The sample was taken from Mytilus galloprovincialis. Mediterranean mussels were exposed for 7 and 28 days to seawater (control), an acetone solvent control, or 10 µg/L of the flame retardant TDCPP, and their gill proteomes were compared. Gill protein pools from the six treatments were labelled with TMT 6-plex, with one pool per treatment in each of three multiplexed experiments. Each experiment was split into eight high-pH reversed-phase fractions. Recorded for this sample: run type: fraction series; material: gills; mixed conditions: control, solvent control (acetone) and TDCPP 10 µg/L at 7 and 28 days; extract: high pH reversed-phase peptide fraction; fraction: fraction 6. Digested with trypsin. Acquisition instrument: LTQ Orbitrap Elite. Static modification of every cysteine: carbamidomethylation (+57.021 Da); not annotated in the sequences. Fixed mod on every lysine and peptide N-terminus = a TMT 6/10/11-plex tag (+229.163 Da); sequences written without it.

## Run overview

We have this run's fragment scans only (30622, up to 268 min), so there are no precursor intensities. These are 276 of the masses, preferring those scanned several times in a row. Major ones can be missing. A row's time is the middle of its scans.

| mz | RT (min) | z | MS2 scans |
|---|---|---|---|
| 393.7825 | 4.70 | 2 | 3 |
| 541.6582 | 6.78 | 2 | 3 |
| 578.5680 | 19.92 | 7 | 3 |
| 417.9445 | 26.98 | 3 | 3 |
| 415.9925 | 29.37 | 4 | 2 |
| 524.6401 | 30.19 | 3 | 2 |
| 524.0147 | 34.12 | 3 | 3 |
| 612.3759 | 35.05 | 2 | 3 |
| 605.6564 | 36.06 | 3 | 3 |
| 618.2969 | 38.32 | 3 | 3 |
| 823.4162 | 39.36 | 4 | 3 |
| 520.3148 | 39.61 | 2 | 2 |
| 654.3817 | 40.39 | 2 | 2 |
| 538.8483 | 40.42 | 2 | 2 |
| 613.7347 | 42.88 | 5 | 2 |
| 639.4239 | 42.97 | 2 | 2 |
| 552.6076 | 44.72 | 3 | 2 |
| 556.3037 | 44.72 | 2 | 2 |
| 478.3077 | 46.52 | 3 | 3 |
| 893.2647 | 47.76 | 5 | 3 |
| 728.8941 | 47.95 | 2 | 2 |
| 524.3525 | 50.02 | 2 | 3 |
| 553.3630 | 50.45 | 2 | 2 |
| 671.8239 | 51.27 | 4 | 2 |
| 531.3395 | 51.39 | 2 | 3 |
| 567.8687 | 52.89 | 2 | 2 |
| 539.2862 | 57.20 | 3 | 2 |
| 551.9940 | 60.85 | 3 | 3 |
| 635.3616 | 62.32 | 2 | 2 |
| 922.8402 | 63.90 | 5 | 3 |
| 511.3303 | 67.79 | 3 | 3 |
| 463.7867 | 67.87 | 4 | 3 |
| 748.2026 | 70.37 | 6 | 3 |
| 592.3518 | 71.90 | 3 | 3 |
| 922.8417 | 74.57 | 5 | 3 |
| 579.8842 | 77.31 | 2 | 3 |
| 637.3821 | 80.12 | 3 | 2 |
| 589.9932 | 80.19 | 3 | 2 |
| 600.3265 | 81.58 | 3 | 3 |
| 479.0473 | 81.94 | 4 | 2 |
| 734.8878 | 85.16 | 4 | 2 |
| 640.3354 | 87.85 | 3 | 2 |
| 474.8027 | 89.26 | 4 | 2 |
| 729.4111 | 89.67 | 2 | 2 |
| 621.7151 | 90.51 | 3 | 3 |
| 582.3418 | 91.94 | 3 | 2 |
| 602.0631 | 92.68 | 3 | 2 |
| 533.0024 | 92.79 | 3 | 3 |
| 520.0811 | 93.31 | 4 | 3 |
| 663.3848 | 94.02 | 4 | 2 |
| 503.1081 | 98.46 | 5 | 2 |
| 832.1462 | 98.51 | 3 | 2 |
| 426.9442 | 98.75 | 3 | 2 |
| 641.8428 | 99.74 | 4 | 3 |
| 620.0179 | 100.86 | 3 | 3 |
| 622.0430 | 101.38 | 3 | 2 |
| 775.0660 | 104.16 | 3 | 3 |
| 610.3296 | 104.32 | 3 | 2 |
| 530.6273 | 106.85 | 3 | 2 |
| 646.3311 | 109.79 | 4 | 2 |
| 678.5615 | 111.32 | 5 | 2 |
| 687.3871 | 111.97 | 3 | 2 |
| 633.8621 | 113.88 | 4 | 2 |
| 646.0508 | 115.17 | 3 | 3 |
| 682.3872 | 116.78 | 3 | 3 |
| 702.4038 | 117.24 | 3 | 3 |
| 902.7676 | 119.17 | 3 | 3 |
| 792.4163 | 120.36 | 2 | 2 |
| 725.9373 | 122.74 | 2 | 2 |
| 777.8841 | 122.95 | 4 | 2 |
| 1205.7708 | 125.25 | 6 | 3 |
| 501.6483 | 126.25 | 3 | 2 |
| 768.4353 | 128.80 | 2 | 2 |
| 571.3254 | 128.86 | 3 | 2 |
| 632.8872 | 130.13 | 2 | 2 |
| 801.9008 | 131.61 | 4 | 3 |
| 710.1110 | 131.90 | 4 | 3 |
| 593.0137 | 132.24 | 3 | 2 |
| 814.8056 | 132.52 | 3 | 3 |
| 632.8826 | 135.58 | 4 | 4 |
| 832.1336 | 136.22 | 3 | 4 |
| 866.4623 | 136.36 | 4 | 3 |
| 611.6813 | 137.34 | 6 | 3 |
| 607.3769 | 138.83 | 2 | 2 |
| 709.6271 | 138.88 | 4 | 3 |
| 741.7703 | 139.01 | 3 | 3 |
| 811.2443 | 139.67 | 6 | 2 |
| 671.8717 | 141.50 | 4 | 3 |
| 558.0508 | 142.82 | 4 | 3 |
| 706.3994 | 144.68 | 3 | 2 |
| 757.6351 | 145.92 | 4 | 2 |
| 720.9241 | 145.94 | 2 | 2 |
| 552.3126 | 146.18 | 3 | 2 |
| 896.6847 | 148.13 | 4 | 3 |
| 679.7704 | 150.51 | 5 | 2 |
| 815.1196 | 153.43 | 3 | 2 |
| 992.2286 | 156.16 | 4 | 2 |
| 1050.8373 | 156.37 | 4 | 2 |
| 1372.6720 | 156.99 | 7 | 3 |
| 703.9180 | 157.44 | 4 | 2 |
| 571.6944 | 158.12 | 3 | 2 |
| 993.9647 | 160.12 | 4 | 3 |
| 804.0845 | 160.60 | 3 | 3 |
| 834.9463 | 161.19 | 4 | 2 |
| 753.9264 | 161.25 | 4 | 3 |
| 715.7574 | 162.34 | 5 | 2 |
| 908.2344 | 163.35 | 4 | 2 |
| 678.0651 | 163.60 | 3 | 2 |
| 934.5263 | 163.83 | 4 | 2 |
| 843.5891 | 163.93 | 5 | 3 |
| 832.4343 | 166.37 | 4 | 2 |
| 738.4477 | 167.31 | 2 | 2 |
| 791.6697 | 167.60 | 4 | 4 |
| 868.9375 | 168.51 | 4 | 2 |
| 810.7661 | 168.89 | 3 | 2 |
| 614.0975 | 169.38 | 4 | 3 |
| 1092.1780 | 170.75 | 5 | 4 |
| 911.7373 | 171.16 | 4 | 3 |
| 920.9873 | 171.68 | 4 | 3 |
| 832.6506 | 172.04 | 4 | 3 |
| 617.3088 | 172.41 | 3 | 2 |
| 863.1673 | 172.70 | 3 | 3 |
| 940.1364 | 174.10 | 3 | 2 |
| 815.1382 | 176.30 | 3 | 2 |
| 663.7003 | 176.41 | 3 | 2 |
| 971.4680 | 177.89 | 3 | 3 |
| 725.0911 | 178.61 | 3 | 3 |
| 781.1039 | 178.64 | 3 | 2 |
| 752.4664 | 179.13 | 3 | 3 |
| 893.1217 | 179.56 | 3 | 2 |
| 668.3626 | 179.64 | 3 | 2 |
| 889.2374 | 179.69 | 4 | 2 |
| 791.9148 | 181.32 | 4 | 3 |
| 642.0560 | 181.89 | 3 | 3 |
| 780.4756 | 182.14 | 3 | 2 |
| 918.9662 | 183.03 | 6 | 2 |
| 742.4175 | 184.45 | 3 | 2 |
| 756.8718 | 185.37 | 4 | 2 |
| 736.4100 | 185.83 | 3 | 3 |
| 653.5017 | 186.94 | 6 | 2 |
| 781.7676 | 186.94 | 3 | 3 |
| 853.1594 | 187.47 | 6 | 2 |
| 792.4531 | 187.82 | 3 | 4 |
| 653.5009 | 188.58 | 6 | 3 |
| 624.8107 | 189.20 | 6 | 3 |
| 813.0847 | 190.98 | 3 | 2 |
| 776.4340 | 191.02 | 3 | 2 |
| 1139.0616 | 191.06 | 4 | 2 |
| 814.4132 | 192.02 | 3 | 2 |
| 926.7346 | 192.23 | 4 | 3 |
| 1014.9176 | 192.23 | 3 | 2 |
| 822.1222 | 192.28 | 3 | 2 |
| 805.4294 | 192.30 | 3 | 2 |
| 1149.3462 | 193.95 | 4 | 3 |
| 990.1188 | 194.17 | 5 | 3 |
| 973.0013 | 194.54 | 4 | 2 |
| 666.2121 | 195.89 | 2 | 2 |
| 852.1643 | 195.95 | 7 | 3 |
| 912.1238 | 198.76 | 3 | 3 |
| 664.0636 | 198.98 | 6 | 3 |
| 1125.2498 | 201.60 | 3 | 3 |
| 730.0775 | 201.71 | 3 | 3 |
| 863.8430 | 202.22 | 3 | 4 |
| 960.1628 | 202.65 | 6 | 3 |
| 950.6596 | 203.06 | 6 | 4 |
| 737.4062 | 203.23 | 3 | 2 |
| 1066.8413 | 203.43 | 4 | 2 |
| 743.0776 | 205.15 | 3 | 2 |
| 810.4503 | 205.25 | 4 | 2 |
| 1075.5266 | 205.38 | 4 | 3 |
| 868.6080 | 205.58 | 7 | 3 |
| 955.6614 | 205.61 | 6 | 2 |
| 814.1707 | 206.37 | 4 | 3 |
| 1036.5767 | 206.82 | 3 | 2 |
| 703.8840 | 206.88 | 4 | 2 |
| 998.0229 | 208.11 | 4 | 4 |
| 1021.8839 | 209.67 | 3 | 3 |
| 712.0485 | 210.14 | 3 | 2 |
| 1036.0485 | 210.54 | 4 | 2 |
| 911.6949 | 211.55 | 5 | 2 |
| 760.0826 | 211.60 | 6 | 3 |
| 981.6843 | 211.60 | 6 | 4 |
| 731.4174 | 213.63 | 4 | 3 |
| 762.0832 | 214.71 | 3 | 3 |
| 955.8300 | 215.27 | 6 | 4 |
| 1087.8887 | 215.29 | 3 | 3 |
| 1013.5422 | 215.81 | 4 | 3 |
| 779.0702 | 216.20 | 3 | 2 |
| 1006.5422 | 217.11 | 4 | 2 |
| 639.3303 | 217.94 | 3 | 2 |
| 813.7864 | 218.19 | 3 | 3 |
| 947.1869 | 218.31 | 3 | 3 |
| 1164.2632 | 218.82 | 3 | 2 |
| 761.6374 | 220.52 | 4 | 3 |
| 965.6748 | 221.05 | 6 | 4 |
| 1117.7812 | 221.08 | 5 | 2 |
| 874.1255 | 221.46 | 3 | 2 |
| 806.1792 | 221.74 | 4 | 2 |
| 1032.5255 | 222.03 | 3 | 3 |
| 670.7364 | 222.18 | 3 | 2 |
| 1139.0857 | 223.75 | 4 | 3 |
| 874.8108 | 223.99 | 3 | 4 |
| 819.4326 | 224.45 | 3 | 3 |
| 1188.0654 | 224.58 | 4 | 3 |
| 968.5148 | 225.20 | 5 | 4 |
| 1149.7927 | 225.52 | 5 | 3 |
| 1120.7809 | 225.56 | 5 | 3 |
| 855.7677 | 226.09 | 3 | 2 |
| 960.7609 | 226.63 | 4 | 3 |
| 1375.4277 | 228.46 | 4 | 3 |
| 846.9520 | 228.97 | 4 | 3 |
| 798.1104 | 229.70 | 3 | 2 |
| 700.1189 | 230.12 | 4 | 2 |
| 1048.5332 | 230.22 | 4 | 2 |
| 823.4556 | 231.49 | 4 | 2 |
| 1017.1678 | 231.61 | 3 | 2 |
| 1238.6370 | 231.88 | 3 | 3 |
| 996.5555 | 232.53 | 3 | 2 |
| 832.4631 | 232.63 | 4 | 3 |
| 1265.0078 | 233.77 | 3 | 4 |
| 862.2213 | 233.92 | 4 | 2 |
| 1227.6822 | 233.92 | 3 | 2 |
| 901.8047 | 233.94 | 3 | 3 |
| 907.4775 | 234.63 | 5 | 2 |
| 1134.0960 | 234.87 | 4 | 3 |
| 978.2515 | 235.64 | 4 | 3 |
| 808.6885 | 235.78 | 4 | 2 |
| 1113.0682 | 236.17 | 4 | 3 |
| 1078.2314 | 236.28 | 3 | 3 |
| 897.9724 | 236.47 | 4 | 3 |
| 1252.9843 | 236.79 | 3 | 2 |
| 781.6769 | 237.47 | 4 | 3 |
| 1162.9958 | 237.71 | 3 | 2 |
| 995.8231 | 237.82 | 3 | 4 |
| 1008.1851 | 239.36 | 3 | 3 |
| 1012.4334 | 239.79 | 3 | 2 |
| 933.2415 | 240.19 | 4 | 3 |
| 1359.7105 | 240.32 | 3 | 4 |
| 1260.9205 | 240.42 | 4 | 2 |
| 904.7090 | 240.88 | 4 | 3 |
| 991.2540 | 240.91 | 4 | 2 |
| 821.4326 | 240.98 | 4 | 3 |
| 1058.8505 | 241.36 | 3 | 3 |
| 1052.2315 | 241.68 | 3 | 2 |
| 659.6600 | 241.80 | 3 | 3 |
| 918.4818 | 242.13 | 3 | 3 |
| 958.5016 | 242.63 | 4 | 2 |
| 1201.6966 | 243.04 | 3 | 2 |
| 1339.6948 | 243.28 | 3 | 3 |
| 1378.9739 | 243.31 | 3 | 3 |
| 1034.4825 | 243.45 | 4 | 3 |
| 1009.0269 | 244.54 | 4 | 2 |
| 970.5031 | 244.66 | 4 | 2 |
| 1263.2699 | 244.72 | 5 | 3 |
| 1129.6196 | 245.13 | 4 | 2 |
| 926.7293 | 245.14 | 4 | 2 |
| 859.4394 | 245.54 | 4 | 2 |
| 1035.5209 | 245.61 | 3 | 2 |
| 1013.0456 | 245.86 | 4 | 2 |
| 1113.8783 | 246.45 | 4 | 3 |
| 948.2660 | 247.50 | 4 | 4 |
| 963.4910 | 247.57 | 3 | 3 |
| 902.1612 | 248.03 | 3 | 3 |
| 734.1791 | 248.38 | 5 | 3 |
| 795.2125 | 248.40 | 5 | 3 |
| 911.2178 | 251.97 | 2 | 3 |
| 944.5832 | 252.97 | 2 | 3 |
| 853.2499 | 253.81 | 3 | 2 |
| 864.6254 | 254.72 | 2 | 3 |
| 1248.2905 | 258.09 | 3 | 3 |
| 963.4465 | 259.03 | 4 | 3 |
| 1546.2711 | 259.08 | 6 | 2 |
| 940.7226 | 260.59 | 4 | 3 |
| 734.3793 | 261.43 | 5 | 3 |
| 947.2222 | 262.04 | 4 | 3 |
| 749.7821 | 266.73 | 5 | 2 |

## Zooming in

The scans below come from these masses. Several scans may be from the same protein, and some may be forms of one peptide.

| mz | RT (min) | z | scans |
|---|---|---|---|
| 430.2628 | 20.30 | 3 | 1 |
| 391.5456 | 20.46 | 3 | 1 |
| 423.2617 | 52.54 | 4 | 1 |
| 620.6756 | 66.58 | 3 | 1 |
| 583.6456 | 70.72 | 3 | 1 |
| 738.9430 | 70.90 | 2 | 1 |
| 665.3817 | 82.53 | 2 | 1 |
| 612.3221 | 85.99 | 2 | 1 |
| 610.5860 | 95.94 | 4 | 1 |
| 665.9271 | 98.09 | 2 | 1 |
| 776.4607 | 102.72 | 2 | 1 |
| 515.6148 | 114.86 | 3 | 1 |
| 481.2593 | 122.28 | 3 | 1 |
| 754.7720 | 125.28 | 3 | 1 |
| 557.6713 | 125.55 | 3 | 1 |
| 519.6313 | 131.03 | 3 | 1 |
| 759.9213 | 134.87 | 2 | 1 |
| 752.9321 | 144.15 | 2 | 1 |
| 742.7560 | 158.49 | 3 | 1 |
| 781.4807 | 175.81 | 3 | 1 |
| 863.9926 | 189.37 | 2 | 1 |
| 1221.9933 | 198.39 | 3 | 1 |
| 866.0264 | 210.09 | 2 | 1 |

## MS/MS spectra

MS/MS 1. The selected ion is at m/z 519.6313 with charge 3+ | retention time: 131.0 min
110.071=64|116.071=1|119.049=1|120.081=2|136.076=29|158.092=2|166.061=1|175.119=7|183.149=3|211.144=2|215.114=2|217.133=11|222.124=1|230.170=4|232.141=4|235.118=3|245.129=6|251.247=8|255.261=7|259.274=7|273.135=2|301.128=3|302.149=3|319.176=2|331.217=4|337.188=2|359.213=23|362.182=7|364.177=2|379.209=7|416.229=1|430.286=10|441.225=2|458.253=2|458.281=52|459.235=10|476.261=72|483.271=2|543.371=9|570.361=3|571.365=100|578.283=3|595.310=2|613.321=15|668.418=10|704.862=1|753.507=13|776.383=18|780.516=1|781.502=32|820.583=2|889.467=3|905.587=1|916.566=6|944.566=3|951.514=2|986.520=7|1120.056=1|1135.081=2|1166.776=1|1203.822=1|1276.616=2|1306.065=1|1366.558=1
Rank 1: EVLPLYHPFGR
Certainty: 0.99
Not ruled out: none in contention
Source protein: Uncharacterized protein (MGAL_10B080878, A0A8B6C591)
Peak labels:
| m/z | ion |
|---|---|
| 571.365 | b3 |
| 476.261 | y4 |
| 110.071 | Imm-H |
| 458.281 | b2 |
| 781.502 | b5 |
| 136.076 | Imm-Y |
| 359.213 | b1 |
| 776.383 | y6 |
| 613.321 | y5 |
| 753.507 | a5 |
| 217.133 | internal PF-CO |
| 459.235 | y4-NH3 |
| 430.286 | a2 |
| 668.418 | b4 |
| 543.371 | a3 |
| 175.119 | y1 |
| 379.209 | y3 |
| 986.520 | y8 |
| 362.182 | y3-NH3 |
| 916.566 | a6 |
| 245.129 | internal PF |
| 232.141 | y2 |
| 230.170 | tag ion |
| 331.217 | a1 |
| 889.467 | y7 |
| 301.128 | internal YH |
| 183.149 | internal LP-CO |
| 944.566 | b6 |
| 235.118 | internal HP |
| 302.149 | internal PFG |
| 120.081 | Imm-F |
| 211.144 | internal LP |
| 458.253 | y4-H2O |
| 215.114 | y2-NH3 |
| 273.135 | internal YH-CO |
| 158.092 | y1-NH3 |

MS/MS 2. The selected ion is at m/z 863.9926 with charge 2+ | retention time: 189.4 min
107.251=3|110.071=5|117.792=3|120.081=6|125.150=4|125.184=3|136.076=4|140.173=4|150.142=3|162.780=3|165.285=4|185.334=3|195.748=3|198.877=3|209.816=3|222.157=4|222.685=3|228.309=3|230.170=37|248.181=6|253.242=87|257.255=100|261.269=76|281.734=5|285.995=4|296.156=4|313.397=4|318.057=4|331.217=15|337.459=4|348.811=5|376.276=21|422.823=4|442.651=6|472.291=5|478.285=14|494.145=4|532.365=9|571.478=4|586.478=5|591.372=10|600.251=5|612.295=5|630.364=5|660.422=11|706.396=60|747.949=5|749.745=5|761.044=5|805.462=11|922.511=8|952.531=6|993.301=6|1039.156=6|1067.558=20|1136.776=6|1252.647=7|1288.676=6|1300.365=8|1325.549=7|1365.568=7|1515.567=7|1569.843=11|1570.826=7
Rank 1: TFLDVFDQGVK
Certainty: 0.99
Not ruled out: none in contention
Source protein: EF-hand domain-containing protein (MGAL_10B082737, A0A8B6EM03)
Peak labels:
| m/z | ion |
|---|---|
| 706.396 | b4 |
| 230.170 | tag ion |
| 376.276 | y1 |
| 1067.558 | b7 |
| 331.217 | b1 |
| 478.285 | b2 |
| 660.422 | y4 |
| 805.462 | b5 |
| 591.372 | b3 |
| 532.365 | y3 |
| 922.511 | y6 |
| 1252.647 | b9 |
| 952.531 | b6 |
| 120.081 | Imm-F |

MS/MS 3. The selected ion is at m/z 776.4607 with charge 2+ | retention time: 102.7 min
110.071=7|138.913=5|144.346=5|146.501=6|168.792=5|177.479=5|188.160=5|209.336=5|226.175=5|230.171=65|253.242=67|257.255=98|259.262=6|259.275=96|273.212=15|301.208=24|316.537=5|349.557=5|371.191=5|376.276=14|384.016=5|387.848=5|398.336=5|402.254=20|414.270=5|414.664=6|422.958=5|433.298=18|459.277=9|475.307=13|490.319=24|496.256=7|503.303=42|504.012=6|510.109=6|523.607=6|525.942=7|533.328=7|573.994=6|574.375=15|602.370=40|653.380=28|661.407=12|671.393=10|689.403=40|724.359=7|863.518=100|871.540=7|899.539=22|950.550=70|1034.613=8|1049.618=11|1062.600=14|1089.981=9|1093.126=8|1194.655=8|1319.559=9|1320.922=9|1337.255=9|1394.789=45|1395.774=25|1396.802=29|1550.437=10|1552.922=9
Rank 1: ATTVSPLYGGK
Certainty: 0.99
Not ruled out: none in contention
Source protein: Uncharacterized protein (MGAL_10B029061, A0A8B6CEW4)
Peak labels:
| m/z | ion |
|---|---|
| 863.518 | y6 |
| 950.550 | y7 |
| 230.171 | tag ion |
| 503.303 | b3 |
| 689.403 | b5 |
| 602.370 | b4 |
| 653.380 | y4 |
| 490.319 | y3 |
| 301.208 | b1 |
| 899.539 | b7 |
| 402.254 | b2 |
| 433.298 | y2 |
| 574.375 | a4 |
| 273.212 | a1 |
| 376.276 | y1 |
| 1062.600 | b8 |
| 475.307 | a3 |
| 661.407 | a5 |
| 1049.618 | y8 |
| 671.393 | b5-H2O |
| 1034.613 | a8 |
| 871.540 | a7 |

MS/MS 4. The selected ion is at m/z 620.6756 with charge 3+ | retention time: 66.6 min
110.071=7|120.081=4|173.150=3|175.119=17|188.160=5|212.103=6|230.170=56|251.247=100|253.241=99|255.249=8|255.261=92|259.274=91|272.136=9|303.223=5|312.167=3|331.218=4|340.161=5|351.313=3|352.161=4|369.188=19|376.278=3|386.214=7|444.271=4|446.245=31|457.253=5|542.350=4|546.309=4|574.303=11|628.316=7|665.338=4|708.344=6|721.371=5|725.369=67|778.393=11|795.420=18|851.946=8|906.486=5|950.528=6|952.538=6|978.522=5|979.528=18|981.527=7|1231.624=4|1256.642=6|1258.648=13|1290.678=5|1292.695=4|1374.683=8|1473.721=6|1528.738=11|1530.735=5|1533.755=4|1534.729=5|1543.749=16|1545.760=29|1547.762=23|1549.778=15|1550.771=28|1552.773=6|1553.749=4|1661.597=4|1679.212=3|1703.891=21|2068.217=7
Rank 1: TDQFGKPGGGAPNR
Certainty: 0.99
Not ruled out: none in contention
Source protein: Uncharacterized protein (MGAL_10B080878, A0A8B6C591)
Peak labels:
| m/z | ion |
|---|---|
| 725.369 | y8 |
| 230.170 | tag ion |
| 446.245 | b2 |
| 369.188 | y3-NH3 |
| 175.119 | y1 |
| 574.303 | b3 |
| 778.393 | b5 |
| 272.136 | y2-NH3 |
| 628.316 | y7 |
| 386.214 | y3 |
| 212.103 | internal PGG |
| 708.344 | y8-NH3 |
| 340.161 | internal GAPN |
| 303.223 | a1 |
| 721.371 | b4 |
| 457.253 | y4 |
| 331.218 | b1 |
| 120.081 | Imm-F |
| 546.309 | a3 |

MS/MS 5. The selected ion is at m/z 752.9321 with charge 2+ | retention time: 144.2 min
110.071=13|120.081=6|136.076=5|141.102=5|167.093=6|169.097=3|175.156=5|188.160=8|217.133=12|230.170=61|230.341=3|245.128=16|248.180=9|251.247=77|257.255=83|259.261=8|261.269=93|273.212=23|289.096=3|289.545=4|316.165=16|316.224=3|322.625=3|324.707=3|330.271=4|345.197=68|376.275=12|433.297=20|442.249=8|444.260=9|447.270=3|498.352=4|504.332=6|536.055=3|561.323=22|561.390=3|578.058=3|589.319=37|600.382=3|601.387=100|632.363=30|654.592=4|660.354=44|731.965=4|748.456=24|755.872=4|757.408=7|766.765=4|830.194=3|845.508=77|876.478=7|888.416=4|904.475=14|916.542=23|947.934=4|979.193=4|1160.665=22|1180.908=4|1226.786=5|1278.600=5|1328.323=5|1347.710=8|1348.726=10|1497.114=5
Rank 1: DPFAPFPAGK
Certainty: 0.99
Not ruled out: none in contention
Source protein: Elongation factor 1-gamma (MGAL_10B038562, A0A8B6FH66)
Peak labels:
| m/z | ion |
|---|---|
| 601.387 | y4 |
| 845.508 | y6 |
| 345.197 | b1 |
| 230.170 | tag ion |
| 660.354 | b4 |
| 589.319 | b3 |
| 632.363 | a4 |
| 748.456 | y5 |
| 916.542 | y7 |
| 561.323 | a3 |
| 1160.665 | y9 |
| 433.297 | y2 |
| 245.128 | internal PF |
| 316.165 | internal PFA |
| 904.475 | b6 |
| 217.133 | internal PF-CO |
| 376.275 | y1 |
| 442.249 | b2 |
| 757.408 | b5 |
| 876.478 | a6 |
| 504.332 | y3 |
| 120.081 | Imm-F |
| 141.102 | internal AP-CO |
| 169.097 | internal AP |

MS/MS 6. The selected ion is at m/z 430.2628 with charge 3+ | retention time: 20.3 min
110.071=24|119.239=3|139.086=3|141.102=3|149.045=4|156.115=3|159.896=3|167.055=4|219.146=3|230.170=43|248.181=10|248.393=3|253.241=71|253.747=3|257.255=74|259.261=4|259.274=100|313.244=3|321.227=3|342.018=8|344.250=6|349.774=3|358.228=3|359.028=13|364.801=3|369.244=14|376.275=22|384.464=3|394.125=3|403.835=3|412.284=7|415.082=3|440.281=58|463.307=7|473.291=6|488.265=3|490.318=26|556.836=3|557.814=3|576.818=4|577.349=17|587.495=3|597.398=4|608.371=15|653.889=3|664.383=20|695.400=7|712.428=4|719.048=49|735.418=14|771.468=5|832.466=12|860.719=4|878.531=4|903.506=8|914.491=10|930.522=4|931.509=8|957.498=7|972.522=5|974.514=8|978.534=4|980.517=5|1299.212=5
Rank 1: RAPASSNK
Certainty: 0.99
Not ruled out: none in contention
Source protein: PERQ amino acid-rich with GYF domain-containing protein (MGAL_10B014791, A0A8B6E2A2)
Peak labels:
| m/z | ion |
|---|---|
| 440.281 | b2-NH3 |
| 230.170 | tag ion |
| 490.318 | y2 |
| 376.275 | y1 |
| 664.383 | y4 |
| 577.349 | y3 |
| 608.371 | b4-NH3 |
| 735.418 | y5 |
| 832.466 | y6 |
| 903.506 | y7 |
| 695.400 | b5-NH3 |
| 473.291 | y2-NH3 |
| 712.428 | b5 |

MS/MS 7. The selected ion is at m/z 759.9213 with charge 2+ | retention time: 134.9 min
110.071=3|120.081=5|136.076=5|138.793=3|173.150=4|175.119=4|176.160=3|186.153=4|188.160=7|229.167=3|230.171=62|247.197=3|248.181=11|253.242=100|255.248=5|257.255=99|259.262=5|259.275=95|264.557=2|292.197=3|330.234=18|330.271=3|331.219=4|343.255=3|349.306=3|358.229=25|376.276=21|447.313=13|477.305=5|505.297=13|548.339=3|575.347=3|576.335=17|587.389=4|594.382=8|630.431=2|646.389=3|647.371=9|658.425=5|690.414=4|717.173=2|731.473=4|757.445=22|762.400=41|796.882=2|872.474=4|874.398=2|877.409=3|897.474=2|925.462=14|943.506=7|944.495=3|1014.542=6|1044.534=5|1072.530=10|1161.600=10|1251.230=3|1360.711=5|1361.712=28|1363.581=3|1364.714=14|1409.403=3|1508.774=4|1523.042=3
Rank 1: QFAADYFAK
Certainty: 0.99
Not ruled out: none in contention
Source protein: cAMP-dependent protein kinase type II regulatory subunit (MGAL_10B090959, A0A8B6DC74)
Peak labels:
| m/z | ion |
|---|---|
| 230.171 | tag ion |
| 762.400 | b5 |
| 358.229 | b1 |
| 757.445 | y4 |
| 376.276 | y1 |
| 330.234 | a1 |
| 576.335 | b3 |
| 925.462 | b6 |
| 447.313 | y2 |
| 505.297 | b2 |
| 1072.530 | b7 |
| 647.371 | b4 |
| 594.382 | y3 |
| 943.506 | y6 |
| 1014.542 | y7 |
| 477.305 | a2 |
| 136.076 | Imm-Y |
| 120.081 | Imm-F |
| 1044.534 | a7 |
| 872.474 | y5 |
| 548.339 | a3 |

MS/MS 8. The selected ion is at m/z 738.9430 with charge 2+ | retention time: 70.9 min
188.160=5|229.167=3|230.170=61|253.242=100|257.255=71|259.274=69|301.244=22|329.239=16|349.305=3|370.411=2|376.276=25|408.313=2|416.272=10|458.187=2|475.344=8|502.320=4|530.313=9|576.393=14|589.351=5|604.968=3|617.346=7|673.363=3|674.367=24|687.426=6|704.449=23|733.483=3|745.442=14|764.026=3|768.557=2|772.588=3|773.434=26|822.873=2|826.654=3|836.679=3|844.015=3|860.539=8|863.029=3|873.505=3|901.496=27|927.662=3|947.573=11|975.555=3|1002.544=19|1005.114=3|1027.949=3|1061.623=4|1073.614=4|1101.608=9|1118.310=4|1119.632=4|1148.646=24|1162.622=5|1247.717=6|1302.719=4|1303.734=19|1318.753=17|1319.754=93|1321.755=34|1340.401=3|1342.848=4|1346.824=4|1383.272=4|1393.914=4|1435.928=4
Rank 1: VSNSGVQTVK
Certainty: 0.99
Not ruled out: none in contention
Source protein: Uncharacterized protein (MGAL_10B066059, A0A8B6BJB1)
Peak labels:
| m/z | ion |
|---|---|
| 230.170 | tag ion |
| 901.496 | b7 |
| 773.434 | b6 |
| 376.276 | y1 |
| 674.367 | b5 |
| 1148.646 | y9 |
| 704.449 | y4 |
| 301.244 | a1 |
| 1002.544 | b8 |
| 329.239 | b1 |
| 745.442 | a6 |
| 576.393 | y3 |
| 947.573 | y7 |
| 416.272 | b2 |
| 530.313 | b3 |
| 1101.608 | b9 |
| 475.344 | y2 |
| 860.539 | y6 |
| 617.346 | b4 |
| 687.426 | y4-NH3 |
| 589.351 | a4 |
| 1061.623 | y8 |
| 1073.614 | a9 |
| 502.320 | a3 |
| 873.505 | a7 |

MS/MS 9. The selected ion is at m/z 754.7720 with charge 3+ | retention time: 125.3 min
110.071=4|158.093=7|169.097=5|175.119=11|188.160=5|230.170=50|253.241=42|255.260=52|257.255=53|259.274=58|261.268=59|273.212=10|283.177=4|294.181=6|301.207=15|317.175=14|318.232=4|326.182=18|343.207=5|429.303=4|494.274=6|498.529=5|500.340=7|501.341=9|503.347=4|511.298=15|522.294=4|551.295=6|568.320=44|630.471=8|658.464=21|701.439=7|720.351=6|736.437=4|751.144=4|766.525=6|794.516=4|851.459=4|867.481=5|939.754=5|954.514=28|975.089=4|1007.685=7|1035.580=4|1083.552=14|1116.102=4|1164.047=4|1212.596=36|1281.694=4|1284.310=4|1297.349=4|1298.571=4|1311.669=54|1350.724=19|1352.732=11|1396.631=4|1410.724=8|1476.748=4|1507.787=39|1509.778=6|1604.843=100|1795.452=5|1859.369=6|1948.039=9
Rank 1: AKPPVVEESIWGPAPAR
Certainty: 0.99
Not ruled out: none in contention
Source protein: PERQ amino acid-rich with GYF domain-containing protein (MGAL_10B014791, A0A8B6E2A2)
Peak labels:
| m/z | ion |
|---|---|
| 1604.843 | y15 |
| 1311.669 | y12 |
| 230.170 | tag ion |
| 568.320 | y6 |
| 1507.787 | y14 |
| 1212.596 | y11 |
| 954.514 | y9 |
| 658.464 | b2 |
| 326.182 | y3-NH3 |
| 301.207 | b1 |
| 511.298 | y5 |
| 1083.552 | y10 |
| 175.119 | y1 |
| 273.212 | a1 |
| 1410.724 | y13 |
| 630.471 | a2 |
| 158.093 | y1-NH3 |
| 294.181 | internal PPV |
| 494.274 | y5-NH3 |
| 551.295 | y6-NH3 |
| 169.097 | internal PA |
| 867.481 | y8 |
| 343.207 | y3 |
| 522.294 | internal PPVVE |

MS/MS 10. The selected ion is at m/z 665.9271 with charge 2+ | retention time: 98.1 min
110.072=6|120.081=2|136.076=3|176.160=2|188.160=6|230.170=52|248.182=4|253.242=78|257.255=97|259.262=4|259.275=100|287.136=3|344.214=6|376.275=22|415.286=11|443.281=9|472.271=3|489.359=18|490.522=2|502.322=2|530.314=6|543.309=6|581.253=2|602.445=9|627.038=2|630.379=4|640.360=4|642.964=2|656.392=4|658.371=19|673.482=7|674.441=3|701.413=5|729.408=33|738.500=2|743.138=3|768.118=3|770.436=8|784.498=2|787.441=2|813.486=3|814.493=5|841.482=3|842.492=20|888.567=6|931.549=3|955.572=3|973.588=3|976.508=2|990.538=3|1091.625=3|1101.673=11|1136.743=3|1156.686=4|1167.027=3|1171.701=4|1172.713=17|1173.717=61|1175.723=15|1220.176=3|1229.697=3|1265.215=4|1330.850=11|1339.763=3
Rank 1: GGVSQAILK
Certainty: 0.99
Not ruled out: none in contention
Source protein: Poly [ADP-ribose] polymerase (MGAL_10B025115, A0A8B6C673)
Peak labels:
| m/z | ion |
|---|---|
| 230.170 | tag ion |
| 729.408 | b6 |
| 376.275 | y1 |
| 842.492 | b7 |
| 658.371 | b5 |
| 489.359 | y2 |
| 415.286 | a3 |
| 1330.850 | precursor |
| 602.445 | y3 |
| 443.281 | b3 |
| 673.482 | y4 |
| 530.314 | b4 |
| 344.214 | b2 |
| 888.567 | y6 |
| 814.493 | a7 |
| 701.413 | a6 |
| 630.379 | a5 |
| 640.360 | b5-H2O |
| 955.572 | b8 |
| 287.136 | internal SQA |
| 502.322 | a4 |

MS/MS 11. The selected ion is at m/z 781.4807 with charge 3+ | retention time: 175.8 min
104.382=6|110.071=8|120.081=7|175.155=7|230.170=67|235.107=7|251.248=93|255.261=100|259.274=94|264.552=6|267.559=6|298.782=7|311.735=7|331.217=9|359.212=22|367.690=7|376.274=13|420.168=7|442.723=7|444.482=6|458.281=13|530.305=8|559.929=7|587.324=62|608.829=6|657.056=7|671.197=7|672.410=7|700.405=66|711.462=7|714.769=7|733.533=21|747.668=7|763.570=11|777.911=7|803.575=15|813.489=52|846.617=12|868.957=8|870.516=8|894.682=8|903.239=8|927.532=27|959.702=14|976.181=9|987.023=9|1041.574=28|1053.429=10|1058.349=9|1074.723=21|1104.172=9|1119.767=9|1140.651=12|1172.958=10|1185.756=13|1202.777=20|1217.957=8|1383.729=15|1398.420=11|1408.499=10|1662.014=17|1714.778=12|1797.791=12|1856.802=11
Rank 1: EVEIINNVQDLLKK
Certainty: 0.99
Not ruled out: none in contention
Source protein: Tektin (MGAL_10B089700, A0A8B6FPY5)
Peak labels:
| m/z | ion |
|---|---|
| 230.170 | tag ion |
| 700.405 | b4 |
| 587.324 | b3 |
| 813.489 | b5 |
| 1041.574 | b7 |
| 927.532 | b6 |
| 359.212 | b1 |
| 733.533 | y2 |
| 1074.723 | y5 |
| 1202.777 | y6 |
| 1383.729 | b10 |
| 959.702 | y4 |
| 1185.756 | y6-NH3 |
| 376.274 | y1 |
| 458.281 | b2 |
| 846.617 | y3 |
| 1140.651 | b8 |
| 331.217 | a1 |
| 672.410 | a4 |

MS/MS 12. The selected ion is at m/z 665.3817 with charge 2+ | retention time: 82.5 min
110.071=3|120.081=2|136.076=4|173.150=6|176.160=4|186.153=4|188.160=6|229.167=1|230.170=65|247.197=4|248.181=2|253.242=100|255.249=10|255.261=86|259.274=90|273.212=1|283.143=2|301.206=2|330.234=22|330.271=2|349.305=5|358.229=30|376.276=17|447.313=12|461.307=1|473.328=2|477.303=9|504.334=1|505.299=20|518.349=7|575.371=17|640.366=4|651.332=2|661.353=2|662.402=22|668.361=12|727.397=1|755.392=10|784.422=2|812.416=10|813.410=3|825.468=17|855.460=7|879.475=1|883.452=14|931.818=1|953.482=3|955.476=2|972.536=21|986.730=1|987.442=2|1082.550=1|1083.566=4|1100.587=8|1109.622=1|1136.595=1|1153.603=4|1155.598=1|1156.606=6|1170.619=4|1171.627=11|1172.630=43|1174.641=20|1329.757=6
Rank 1: QFYSGAAK
Certainty: 0.99
Not ruled out: none in contention
Source protein: Tektin (MGAL_10B089700, A0A8B6FPY5)
Peak labels:
| m/z | ion |
|---|---|
| 230.170 | tag ion |
| 358.229 | b1 |
| 662.402 | y5 |
| 330.234 | a1 |
| 972.536 | y7 |
| 505.299 | b2 |
| 575.371 | y4 |
| 376.276 | y1 |
| 825.468 | y6 |
| 883.452 | b6 |
| 447.313 | y2 |
| 668.361 | b3 |
| 755.392 | b4 |
| 812.416 | b5 |
| 477.303 | a2 |
| 855.460 | a6 |
| 518.349 | y3 |
| 1329.757 | precursor |
| 640.366 | a3 |
| 136.076 | Imm-Y |
| 120.081 | Imm-F |
| 651.332 | b3-NH3 |
| 784.422 | a5 |
| 727.397 | a4 |

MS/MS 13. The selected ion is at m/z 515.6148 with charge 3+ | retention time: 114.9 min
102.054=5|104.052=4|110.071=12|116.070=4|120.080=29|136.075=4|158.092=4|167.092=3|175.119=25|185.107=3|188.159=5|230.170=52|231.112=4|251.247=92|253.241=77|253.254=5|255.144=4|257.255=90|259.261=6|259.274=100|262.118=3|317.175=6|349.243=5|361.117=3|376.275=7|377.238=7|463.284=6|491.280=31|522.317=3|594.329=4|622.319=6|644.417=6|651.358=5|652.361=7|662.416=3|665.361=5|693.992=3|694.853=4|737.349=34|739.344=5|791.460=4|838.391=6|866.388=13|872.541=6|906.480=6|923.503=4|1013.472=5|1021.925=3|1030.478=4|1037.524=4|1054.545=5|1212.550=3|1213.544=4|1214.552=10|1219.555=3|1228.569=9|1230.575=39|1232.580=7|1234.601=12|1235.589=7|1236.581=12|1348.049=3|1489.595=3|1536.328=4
Rank 1: FNMDEFKR
Certainty: 0.99
Not ruled out: none in contention
Source protein: Elongation factor 1-gamma (MGAL_10B038562, A0A8B6FH66)
Peak labels:
| m/z | ion |
|---|---|
| 230.170 | tag ion |
| 737.349 | b4 |
| 491.280 | b2 |
| 120.080 | Imm-F |
| 175.119 | y1 |
| 866.388 | b5 |
| 377.238 | b1 |
| 838.391 | a5 |
| 463.284 | a2 |
| 622.319 | b3 |
| 906.480 | y5-NH3 |
| 1054.545 | y6 |
| 349.243 | a1 |
| 1013.472 | b6 |
| 102.054 | Imm-E |
| 158.092 | y1-NH3 |
| 104.052 | Imm-M |
| 791.460 | y4-NH3 |
| 1037.524 | y6-NH3 |
| 594.329 | a3 |
| 923.503 | y5 |
| 662.416 | y3-NH3 |
| 361.117 | internal NMD |

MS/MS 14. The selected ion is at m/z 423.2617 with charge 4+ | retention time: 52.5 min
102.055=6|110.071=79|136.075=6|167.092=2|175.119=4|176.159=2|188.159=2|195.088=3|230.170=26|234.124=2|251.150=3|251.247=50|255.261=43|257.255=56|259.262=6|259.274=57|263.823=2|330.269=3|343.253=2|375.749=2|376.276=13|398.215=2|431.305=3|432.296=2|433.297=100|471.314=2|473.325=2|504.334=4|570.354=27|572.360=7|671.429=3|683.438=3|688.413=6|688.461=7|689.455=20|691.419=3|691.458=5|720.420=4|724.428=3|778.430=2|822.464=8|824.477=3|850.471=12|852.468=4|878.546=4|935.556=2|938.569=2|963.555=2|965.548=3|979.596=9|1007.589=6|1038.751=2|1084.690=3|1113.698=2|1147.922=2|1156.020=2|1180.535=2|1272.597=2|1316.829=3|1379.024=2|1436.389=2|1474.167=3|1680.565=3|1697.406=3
Rank 1: KYQELHGK
Certainty: 0.99
Not ruled out: none in contention
Source protein: Elongation factor 1-gamma (MGAL_10B038562, A0A8B6FH66)
Peak labels:
| m/z | ion |
|---|---|
| 433.297 | y2 |
| 110.071 | Imm-H |
| 570.354 | y3 |
| 230.170 | tag ion |
| 376.276 | y1 |
| 979.596 | a4 |
| 1007.589 | b4 |
| 136.075 | Imm-Y |
| 102.055 | Imm-E |
| 878.546 | b3 |
| 683.438 | y4 |
| 375.749 | b2++ |

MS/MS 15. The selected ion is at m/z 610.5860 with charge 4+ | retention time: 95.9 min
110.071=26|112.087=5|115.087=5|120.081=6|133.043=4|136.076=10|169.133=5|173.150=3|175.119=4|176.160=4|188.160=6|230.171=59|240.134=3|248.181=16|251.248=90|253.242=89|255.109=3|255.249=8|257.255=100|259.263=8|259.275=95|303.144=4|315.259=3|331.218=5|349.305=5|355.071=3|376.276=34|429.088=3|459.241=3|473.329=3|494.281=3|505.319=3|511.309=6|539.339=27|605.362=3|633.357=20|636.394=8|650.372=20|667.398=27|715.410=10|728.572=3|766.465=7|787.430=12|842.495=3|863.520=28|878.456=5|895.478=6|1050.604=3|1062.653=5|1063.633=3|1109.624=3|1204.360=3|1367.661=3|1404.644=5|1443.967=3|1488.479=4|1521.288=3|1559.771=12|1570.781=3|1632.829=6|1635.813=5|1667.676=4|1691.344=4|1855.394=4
Rank 1: TYRPGVELCRDPVQYK
Certainty: 0.99
Not ruled out: none in contention
Source protein: Tektin (MGAL_10B089700, A0A8B6FPY5)
Peak labels:
| m/z | ion |
|---|---|
| 230.171 | tag ion |
| 376.276 | y1 |
| 863.520 | y5 |
| 539.339 | y2 |
| 667.398 | y3 |
| 633.357 | b3-NH3 |
| 787.430 | b5-NH3 |
| 1559.771 | b11-NH3 |
| 136.076 | Imm-Y |
| 766.465 | y4 |
| 895.478 | y13++ |
| 112.087 | Imm-R-NH3 |
| 331.218 | b1 |
| 878.456 | b13-NH3++ |
| 133.043 | Imm-C(cam) |
| 494.281 | b2 |

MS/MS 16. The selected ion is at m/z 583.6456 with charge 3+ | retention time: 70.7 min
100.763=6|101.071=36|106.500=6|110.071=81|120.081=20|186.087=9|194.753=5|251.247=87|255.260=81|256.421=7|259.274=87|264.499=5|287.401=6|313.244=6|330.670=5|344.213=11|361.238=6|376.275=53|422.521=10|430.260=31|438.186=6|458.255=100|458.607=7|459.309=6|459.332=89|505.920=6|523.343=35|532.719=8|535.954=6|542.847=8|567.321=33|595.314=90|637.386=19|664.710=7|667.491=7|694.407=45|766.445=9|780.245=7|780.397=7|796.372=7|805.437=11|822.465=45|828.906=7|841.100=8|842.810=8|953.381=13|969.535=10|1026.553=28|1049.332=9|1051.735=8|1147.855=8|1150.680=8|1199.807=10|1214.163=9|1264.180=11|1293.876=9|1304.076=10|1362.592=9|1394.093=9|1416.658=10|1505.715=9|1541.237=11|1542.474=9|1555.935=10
Rank 1: NNHQGFGAGNFK
Certainty: 0.99
Not ruled out: none in contention
Source protein: 4-hydroxyphenylpyruvate dioxygenase (MGAL_10B086676, A0A8B6BF89)
Peak labels:
| m/z | ion |
|---|---|
| 458.255 | b2 |
| 595.314 | b3 |
| 110.071 | Imm-H |
| 376.275 | y1 |
| 694.407 | y4 |
| 822.465 | y6 |
| 101.071 | Imm-Q |
| 523.343 | y2 |
| 567.321 | a3 |
| 430.260 | a2 |
| 1026.553 | y8 |
| 120.081 | Imm-F |
| 637.386 | y3 |
| 344.213 | b1 |
| 805.437 | y6-NH3 |
| 969.535 | y7 |
| 186.087 | internal QG |
| 780.397 | b5 |

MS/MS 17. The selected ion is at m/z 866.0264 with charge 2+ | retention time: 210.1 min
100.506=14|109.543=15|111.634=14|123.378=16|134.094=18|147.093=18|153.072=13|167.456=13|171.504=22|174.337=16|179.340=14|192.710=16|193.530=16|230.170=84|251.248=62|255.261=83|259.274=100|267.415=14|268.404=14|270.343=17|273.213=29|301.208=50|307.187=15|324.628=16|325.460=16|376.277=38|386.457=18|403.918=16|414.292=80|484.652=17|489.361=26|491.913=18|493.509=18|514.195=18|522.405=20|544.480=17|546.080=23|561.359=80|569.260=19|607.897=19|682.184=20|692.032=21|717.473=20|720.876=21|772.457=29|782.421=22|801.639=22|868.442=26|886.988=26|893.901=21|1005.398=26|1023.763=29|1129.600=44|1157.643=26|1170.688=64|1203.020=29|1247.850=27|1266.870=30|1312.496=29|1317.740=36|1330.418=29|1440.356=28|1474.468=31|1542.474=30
Rank 1: ALFPNIEDILK
Certainty: 0.99
Not ruled out: none in contention
Source protein: Rho guanine nucleotide exchange factor 11 (MGAL_10B086402, A0A8B6DSP0)
Peak labels:
| m/z | ion |
|---|---|
| 230.170 | tag ion |
| 414.292 | b2 |
| 561.359 | b3 |
| 1170.688 | y8 |
| 301.208 | b1 |
| 1129.600 | b8 |
| 376.277 | y1 |
| 273.213 | a1 |
| 772.457 | b5 |
| 489.361 | y2 |
| 717.473 | y4 |
| 569.260 | internal PNIED |

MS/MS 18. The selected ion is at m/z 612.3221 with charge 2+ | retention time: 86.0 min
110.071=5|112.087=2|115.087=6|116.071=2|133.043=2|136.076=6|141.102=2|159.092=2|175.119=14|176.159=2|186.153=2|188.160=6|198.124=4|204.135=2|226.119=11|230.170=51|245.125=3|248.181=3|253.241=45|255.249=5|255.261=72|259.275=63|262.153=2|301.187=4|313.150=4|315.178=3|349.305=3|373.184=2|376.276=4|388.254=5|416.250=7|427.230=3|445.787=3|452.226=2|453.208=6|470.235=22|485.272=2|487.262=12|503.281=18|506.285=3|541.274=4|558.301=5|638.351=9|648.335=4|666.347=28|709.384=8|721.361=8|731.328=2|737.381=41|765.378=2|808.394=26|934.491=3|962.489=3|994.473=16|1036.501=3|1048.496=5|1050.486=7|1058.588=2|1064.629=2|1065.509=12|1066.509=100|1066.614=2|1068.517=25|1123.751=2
Rank 1: WSYAPQSR
Certainty: 0.99
Not ruled out: none in contention
Source protein: Uncharacterized protein (MGAL_10B029061, A0A8B6CEW4)
Peak labels:
| m/z | ion |
|---|---|
| 230.170 | tag ion |
| 737.381 | b4 |
| 666.347 | b3 |
| 808.394 | y7 |
| 470.235 | y4-NH3 |
| 503.281 | b2 |
| 175.119 | y1 |
| 487.262 | y4 |
| 638.351 | a3 |
| 721.361 | y6 |
| 709.384 | a4 |
| 416.250 | b1 |
| 136.076 | Imm-Y |
| 558.301 | y5 |
| 388.254 | a1 |
| 648.335 | b3-H2O |
| 541.274 | y5-NH3 |
| 313.150 | internal PQS |
| 962.489 | b6 |
| 245.125 | y2-NH3 |
| 373.184 | y3-NH3 |
| 262.153 | y2 |
| 485.272 | b2-H2O |
| 159.092 | Imm-W |
| 112.087 | Imm-R-NH3 |

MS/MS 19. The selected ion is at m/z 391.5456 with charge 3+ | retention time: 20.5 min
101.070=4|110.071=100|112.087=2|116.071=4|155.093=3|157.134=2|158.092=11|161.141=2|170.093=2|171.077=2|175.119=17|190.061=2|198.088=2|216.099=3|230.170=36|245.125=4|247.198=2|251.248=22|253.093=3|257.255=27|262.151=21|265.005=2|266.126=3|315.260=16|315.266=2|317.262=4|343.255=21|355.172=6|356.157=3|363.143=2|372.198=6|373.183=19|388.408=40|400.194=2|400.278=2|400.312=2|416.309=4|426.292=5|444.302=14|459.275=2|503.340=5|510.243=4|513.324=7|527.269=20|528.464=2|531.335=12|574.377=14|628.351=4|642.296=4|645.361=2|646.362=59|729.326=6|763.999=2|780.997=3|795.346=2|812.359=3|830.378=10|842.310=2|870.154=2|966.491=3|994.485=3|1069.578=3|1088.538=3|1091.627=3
Rank 1: LTSDHQSR
Certainty: 0.99
Not ruled out: none in contention
Source protein: Lectin, mannose-binding 2 (MGAL_10B082932, A0A8B6ECB0)
Peak labels:
| m/z | ion |
|---|---|
| 110.071 | Imm-H |
| 646.362 | b4 |
| 230.170 | tag ion |
| 262.151 | y2 |
| 343.255 | b1 |
| 527.269 | y4 |
| 373.183 | y3-NH3 |
| 175.119 | y1 |
| 315.260 | a1 |
| 444.302 | b2 |
| 531.335 | b3 |
| 158.092 | y1-NH3 |
| 830.378 | y7 |
| 513.324 | b3-H2O |
| 729.326 | y6 |
| 372.198 | y3-H2O |
| 426.292 | b2-H2O |
| 503.340 | a3 |
| 642.296 | y5 |
| 101.070 | Imm-Q |
| 245.125 | y2-NH3 |
| 628.351 | b4-H2O |
| 416.309 | a2 |
| 510.243 | y4-NH3 |
| 253.093 | internal DH |
| 266.126 | internal HQ |
| 812.359 | y7-H2O |
| 216.099 | internal QS |
| 198.088 | internal QS-H2O |
| 112.087 | Imm-R-NH3 |

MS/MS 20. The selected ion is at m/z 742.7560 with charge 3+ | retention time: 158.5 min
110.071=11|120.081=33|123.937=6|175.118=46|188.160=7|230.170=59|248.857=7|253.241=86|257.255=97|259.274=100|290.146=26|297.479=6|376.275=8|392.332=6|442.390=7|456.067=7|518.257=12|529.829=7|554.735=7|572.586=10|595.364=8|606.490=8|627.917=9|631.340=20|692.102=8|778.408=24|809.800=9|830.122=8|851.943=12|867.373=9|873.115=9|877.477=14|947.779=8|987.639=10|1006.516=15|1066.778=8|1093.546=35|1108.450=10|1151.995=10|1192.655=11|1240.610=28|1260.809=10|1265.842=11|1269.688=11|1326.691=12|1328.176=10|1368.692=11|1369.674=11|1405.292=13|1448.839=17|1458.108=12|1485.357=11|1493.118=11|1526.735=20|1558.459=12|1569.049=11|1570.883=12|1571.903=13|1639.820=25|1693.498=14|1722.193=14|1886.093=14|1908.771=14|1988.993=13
Rank 1: KLGTGAFSEVFLVEDR
Certainty: 0.99
Not ruled out: none in contention
Source protein: Calcium/calmodulin-dependent protein kinase I (MGAL_10B047598, A0A8B6FF29)
Peak labels:
| m/z | ion |
|---|---|
| 230.170 | tag ion |
| 175.118 | y1 |
| 1093.546 | y9 |
| 120.081 | Imm-F |
| 1240.610 | y10 |
| 290.146 | y2 |
| 1639.820 | y15 |
| 778.408 | y6 |
| 631.340 | y5 |
| 1526.735 | y14 |
| 1448.839 | b10 |
| 1006.516 | y8 |
| 877.477 | y7 |
| 518.257 | y4 |
| 1368.692 | y12 |

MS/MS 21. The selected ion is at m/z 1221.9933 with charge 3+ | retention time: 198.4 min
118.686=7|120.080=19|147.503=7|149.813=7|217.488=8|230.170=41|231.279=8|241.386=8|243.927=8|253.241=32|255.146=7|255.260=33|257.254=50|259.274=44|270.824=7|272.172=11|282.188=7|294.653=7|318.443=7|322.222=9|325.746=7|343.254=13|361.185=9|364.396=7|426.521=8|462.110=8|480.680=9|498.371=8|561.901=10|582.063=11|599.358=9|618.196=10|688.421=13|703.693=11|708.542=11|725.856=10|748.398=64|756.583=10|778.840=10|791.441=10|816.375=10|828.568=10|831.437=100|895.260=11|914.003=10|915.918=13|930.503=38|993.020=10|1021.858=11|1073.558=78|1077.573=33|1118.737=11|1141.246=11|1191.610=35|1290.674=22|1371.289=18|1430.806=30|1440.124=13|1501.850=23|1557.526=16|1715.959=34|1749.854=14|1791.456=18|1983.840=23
Rank 1: LSGTGADVFNVNADTGSITLAKPLDFEVTPR
Certainty: 0.90
Not ruled out: none in contention
Source protein: Cadherin domain-containing protein (MGAL_10B071601, A0A8B6GW69)
Peak labels:
| m/z | ion |
|---|---|
| 831.437 | b7 |
| 1073.558 | y9 |
| 748.398 | y6 |
| 230.170 | tag ion |
| 930.503 | b8 |
| 1191.610 | b10 |
| 1715.959 | y13 |
| 1077.573 | b9 |
| 1430.806 | y10 |
| 1501.850 | y11 |
| 1290.674 | b11 |
| 120.080 | Imm-F |
| 343.254 | b1 |
| 272.172 | y2 |
| 361.185 | internal VFN |
| 255.146 | y2-NH3 |

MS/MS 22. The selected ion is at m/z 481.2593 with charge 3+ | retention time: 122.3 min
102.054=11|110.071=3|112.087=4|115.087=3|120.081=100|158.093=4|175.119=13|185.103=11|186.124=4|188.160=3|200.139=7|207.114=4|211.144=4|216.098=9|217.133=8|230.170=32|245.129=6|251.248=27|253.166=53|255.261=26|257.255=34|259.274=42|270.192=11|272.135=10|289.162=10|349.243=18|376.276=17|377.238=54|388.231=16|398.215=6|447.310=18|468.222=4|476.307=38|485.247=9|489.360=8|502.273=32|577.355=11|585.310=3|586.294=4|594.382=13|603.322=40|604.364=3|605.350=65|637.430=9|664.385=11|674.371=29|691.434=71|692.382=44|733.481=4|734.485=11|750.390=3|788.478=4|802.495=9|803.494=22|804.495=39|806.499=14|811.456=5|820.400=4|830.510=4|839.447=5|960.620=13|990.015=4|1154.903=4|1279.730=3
Rank 1: FVESFTNVNR
Certainty: 0.99
Not ruled out: none in contention
Source protein: Elongation factor 1-gamma (MGAL_10B038562, A0A8B6FH66)
Peak labels:
| m/z | ion |
|---|---|
| 120.081 | Imm-F |
| 605.350 | b3 |
| 377.238 | b1 |
| 692.382 | b4 |
| 603.322 | y5 |
| 476.307 | b2 |
| 502.273 | y4 |
| 230.170 | tag ion |
| 674.371 | b4-H2O |
| 349.243 | a1 |
| 388.231 | y3 |
| 175.119 | y1 |
| 577.355 | a3 |
| 664.385 | a4 |
| 102.054 | Imm-E |
| 272.135 | y2-NH3 |
| 289.162 | y2 |
| 485.247 | y4-NH3 |
| 216.098 | internal TN |
| 811.456 | a5 |
| 839.447 | b5 |
| 158.093 | y1-NH3 |
| 112.087 | Imm-R-NH3 |
| 586.294 | y5-NH3 |
| 820.400 | y7-NH3 |
| 585.310 | y5-H2O |
| 750.390 | y6 |

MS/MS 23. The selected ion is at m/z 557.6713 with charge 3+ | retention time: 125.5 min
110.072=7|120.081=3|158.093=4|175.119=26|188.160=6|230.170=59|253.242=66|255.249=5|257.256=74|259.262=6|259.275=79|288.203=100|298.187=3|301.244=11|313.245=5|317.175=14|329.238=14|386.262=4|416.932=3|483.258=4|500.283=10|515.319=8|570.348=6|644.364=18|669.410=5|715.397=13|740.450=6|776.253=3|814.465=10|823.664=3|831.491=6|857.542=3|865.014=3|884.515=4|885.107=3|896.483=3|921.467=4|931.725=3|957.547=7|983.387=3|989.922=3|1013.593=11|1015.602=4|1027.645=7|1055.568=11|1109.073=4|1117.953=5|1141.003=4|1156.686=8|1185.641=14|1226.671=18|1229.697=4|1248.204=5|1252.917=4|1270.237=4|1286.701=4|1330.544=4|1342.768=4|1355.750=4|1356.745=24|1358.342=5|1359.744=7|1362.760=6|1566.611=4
Rank 1: VWEAVKPDLR
Certainty: 0.99
Not ruled out: none in contention
Source protein: Aminoacyl tRNA synthase complex-interacting multifunctional protein 1 (MGAL_10B085889, A0A8B6ECU5)
Peak labels:
| m/z | ion |
|---|---|
| 288.203 | y2 |
| 230.170 | tag ion |
| 175.119 | y1 |
| 644.364 | b3 |
| 329.238 | b1 |
| 715.397 | b4 |
| 301.244 | a1 |
| 500.283 | y4 |
| 814.465 | b5 |
| 1156.686 | y8 |
| 515.319 | b2 |
| 1027.645 | y7 |
| 570.348 | internal KPD |
| 669.410 | internal VKPD |
| 1342.768 | y9 |
| 483.258 | y4-NH3 |
| 158.093 | y1-NH3 |
| 857.542 | y5 |

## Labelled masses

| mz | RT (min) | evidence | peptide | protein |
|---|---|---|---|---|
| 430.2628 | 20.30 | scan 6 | RAPASSNK | PERQ amino acid-rich with GYF domain-containing protein (A0A8B6E2A2) |
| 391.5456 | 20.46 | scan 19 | LTSDHQSR | Lectin, mannose-binding 2 (A0A8B6ECB0) |
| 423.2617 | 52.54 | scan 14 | KYQELHGK | Elongation factor 1-gamma (A0A8B6FH66) |
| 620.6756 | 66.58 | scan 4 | TDQFGKPGGGAPNR | Uncharacterized protein (A0A8B6C591) |
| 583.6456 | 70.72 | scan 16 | NNHQGFGAGNFK | 4-hydroxyphenylpyruvate dioxygenase (A0A8B6BF89) |
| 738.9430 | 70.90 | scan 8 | VSNSGVQTVK | Uncharacterized protein (A0A8B6BJB1) |
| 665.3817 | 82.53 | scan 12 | QFYSGAAK | Tektin (A0A8B6FPY5) |
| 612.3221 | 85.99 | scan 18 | WSYAPQSR | Uncharacterized protein (A0A8B6CEW4) |
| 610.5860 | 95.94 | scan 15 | TYRPGVELCRDPVQYK | Tektin (A0A8B6FPY5) |
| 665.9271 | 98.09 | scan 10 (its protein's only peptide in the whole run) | GGVSQAILK | Poly [ADP-ribose] polymerase (A0A8B6C673) (rests on one peptide) |
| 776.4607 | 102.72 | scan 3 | ATTVSPLYGGK | Uncharacterized protein (A0A8B6CEW4) |
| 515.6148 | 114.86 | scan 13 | FNMDEFKR | Elongation factor 1-gamma (A0A8B6FH66) |
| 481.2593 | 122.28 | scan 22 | FVESFTNVNR | Elongation factor 1-gamma (A0A8B6FH66) |
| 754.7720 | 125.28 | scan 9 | AKPPVVEESIWGPAPAR | PERQ amino acid-rich with GYF domain-containing protein (A0A8B6E2A2) |
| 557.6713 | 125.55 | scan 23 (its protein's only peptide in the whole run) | VWEAVKPDLR | Aminoacyl tRNA synthase complex-interacting multifunctional protein 1 (A0A8B6ECU5) (rests on one peptide) |
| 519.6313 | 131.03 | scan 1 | EVLPLYHPFGR | Uncharacterized protein (A0A8B6C591) |
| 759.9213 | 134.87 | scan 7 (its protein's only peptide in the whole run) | QFAADYFAK | cAMP-dependent protein kinase type II regulatory subunit (A0A8B6DC74) (rests on one peptide) |
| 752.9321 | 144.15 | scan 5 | DPFAPFPAGK | Elongation factor 1-gamma (A0A8B6FH66) |
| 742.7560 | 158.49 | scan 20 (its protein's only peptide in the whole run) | KLGTGAFSEVFLVEDR | Calcium/calmodulin-dependent protein kinase I (A0A8B6FF29) (rests on one peptide) |
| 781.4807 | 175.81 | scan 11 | EVEIINNVQDLLKK | Tektin (A0A8B6FPY5) |
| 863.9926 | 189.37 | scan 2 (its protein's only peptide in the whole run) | TFLDVFDQGVK | EF-hand domain-containing protein (A0A8B6EM03) (rests on one peptide) |
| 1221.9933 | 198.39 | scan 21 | LSGTGADVFNVNADTGSITLAKPLDFEVTPR | Cadherin domain-containing protein (A0A8B6GW69) |
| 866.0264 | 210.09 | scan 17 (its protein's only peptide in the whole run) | ALFPNIEDILK | Rho guanine nucleotide exchange factor 11 (A0A8B6DSP0) (rests on one peptide) |

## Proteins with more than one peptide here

- Scans 1 and 4: 2 peptides of Uncharacterized protein (MGAL_10B080878, A0A8B6C591). These scans cover residues 287-300 and 413-423 of its 678 residues.
- Scans 3 and 18: 2 peptides of Uncharacterized protein (MGAL_10B029061, A0A8B6CEW4). These scans cover residues 54-61 and 227-237 of its 323 residues.
- Scans 5, 13, 14 and 22: 4 peptides of Elongation factor 1-gamma (MGAL_10B038562, A0A8B6FH66). These scans cover residues 176-185, 216-223 and 265-282 of its 422 residues.
- Scans 6 and 9: 2 peptides of PERQ amino acid-rich with GYF domain-containing protein (MGAL_10B014791, A0A8B6E2A2). These scans cover residues 1054-1061 and 1181-1197 of its 1252 residues.
- Scans 11, 12 and 15: 3 peptides of Tektin (MGAL_10B089700, A0A8B6FPY5). These scans cover residues 181-194, 241-248 and 363-378 of its 449 residues.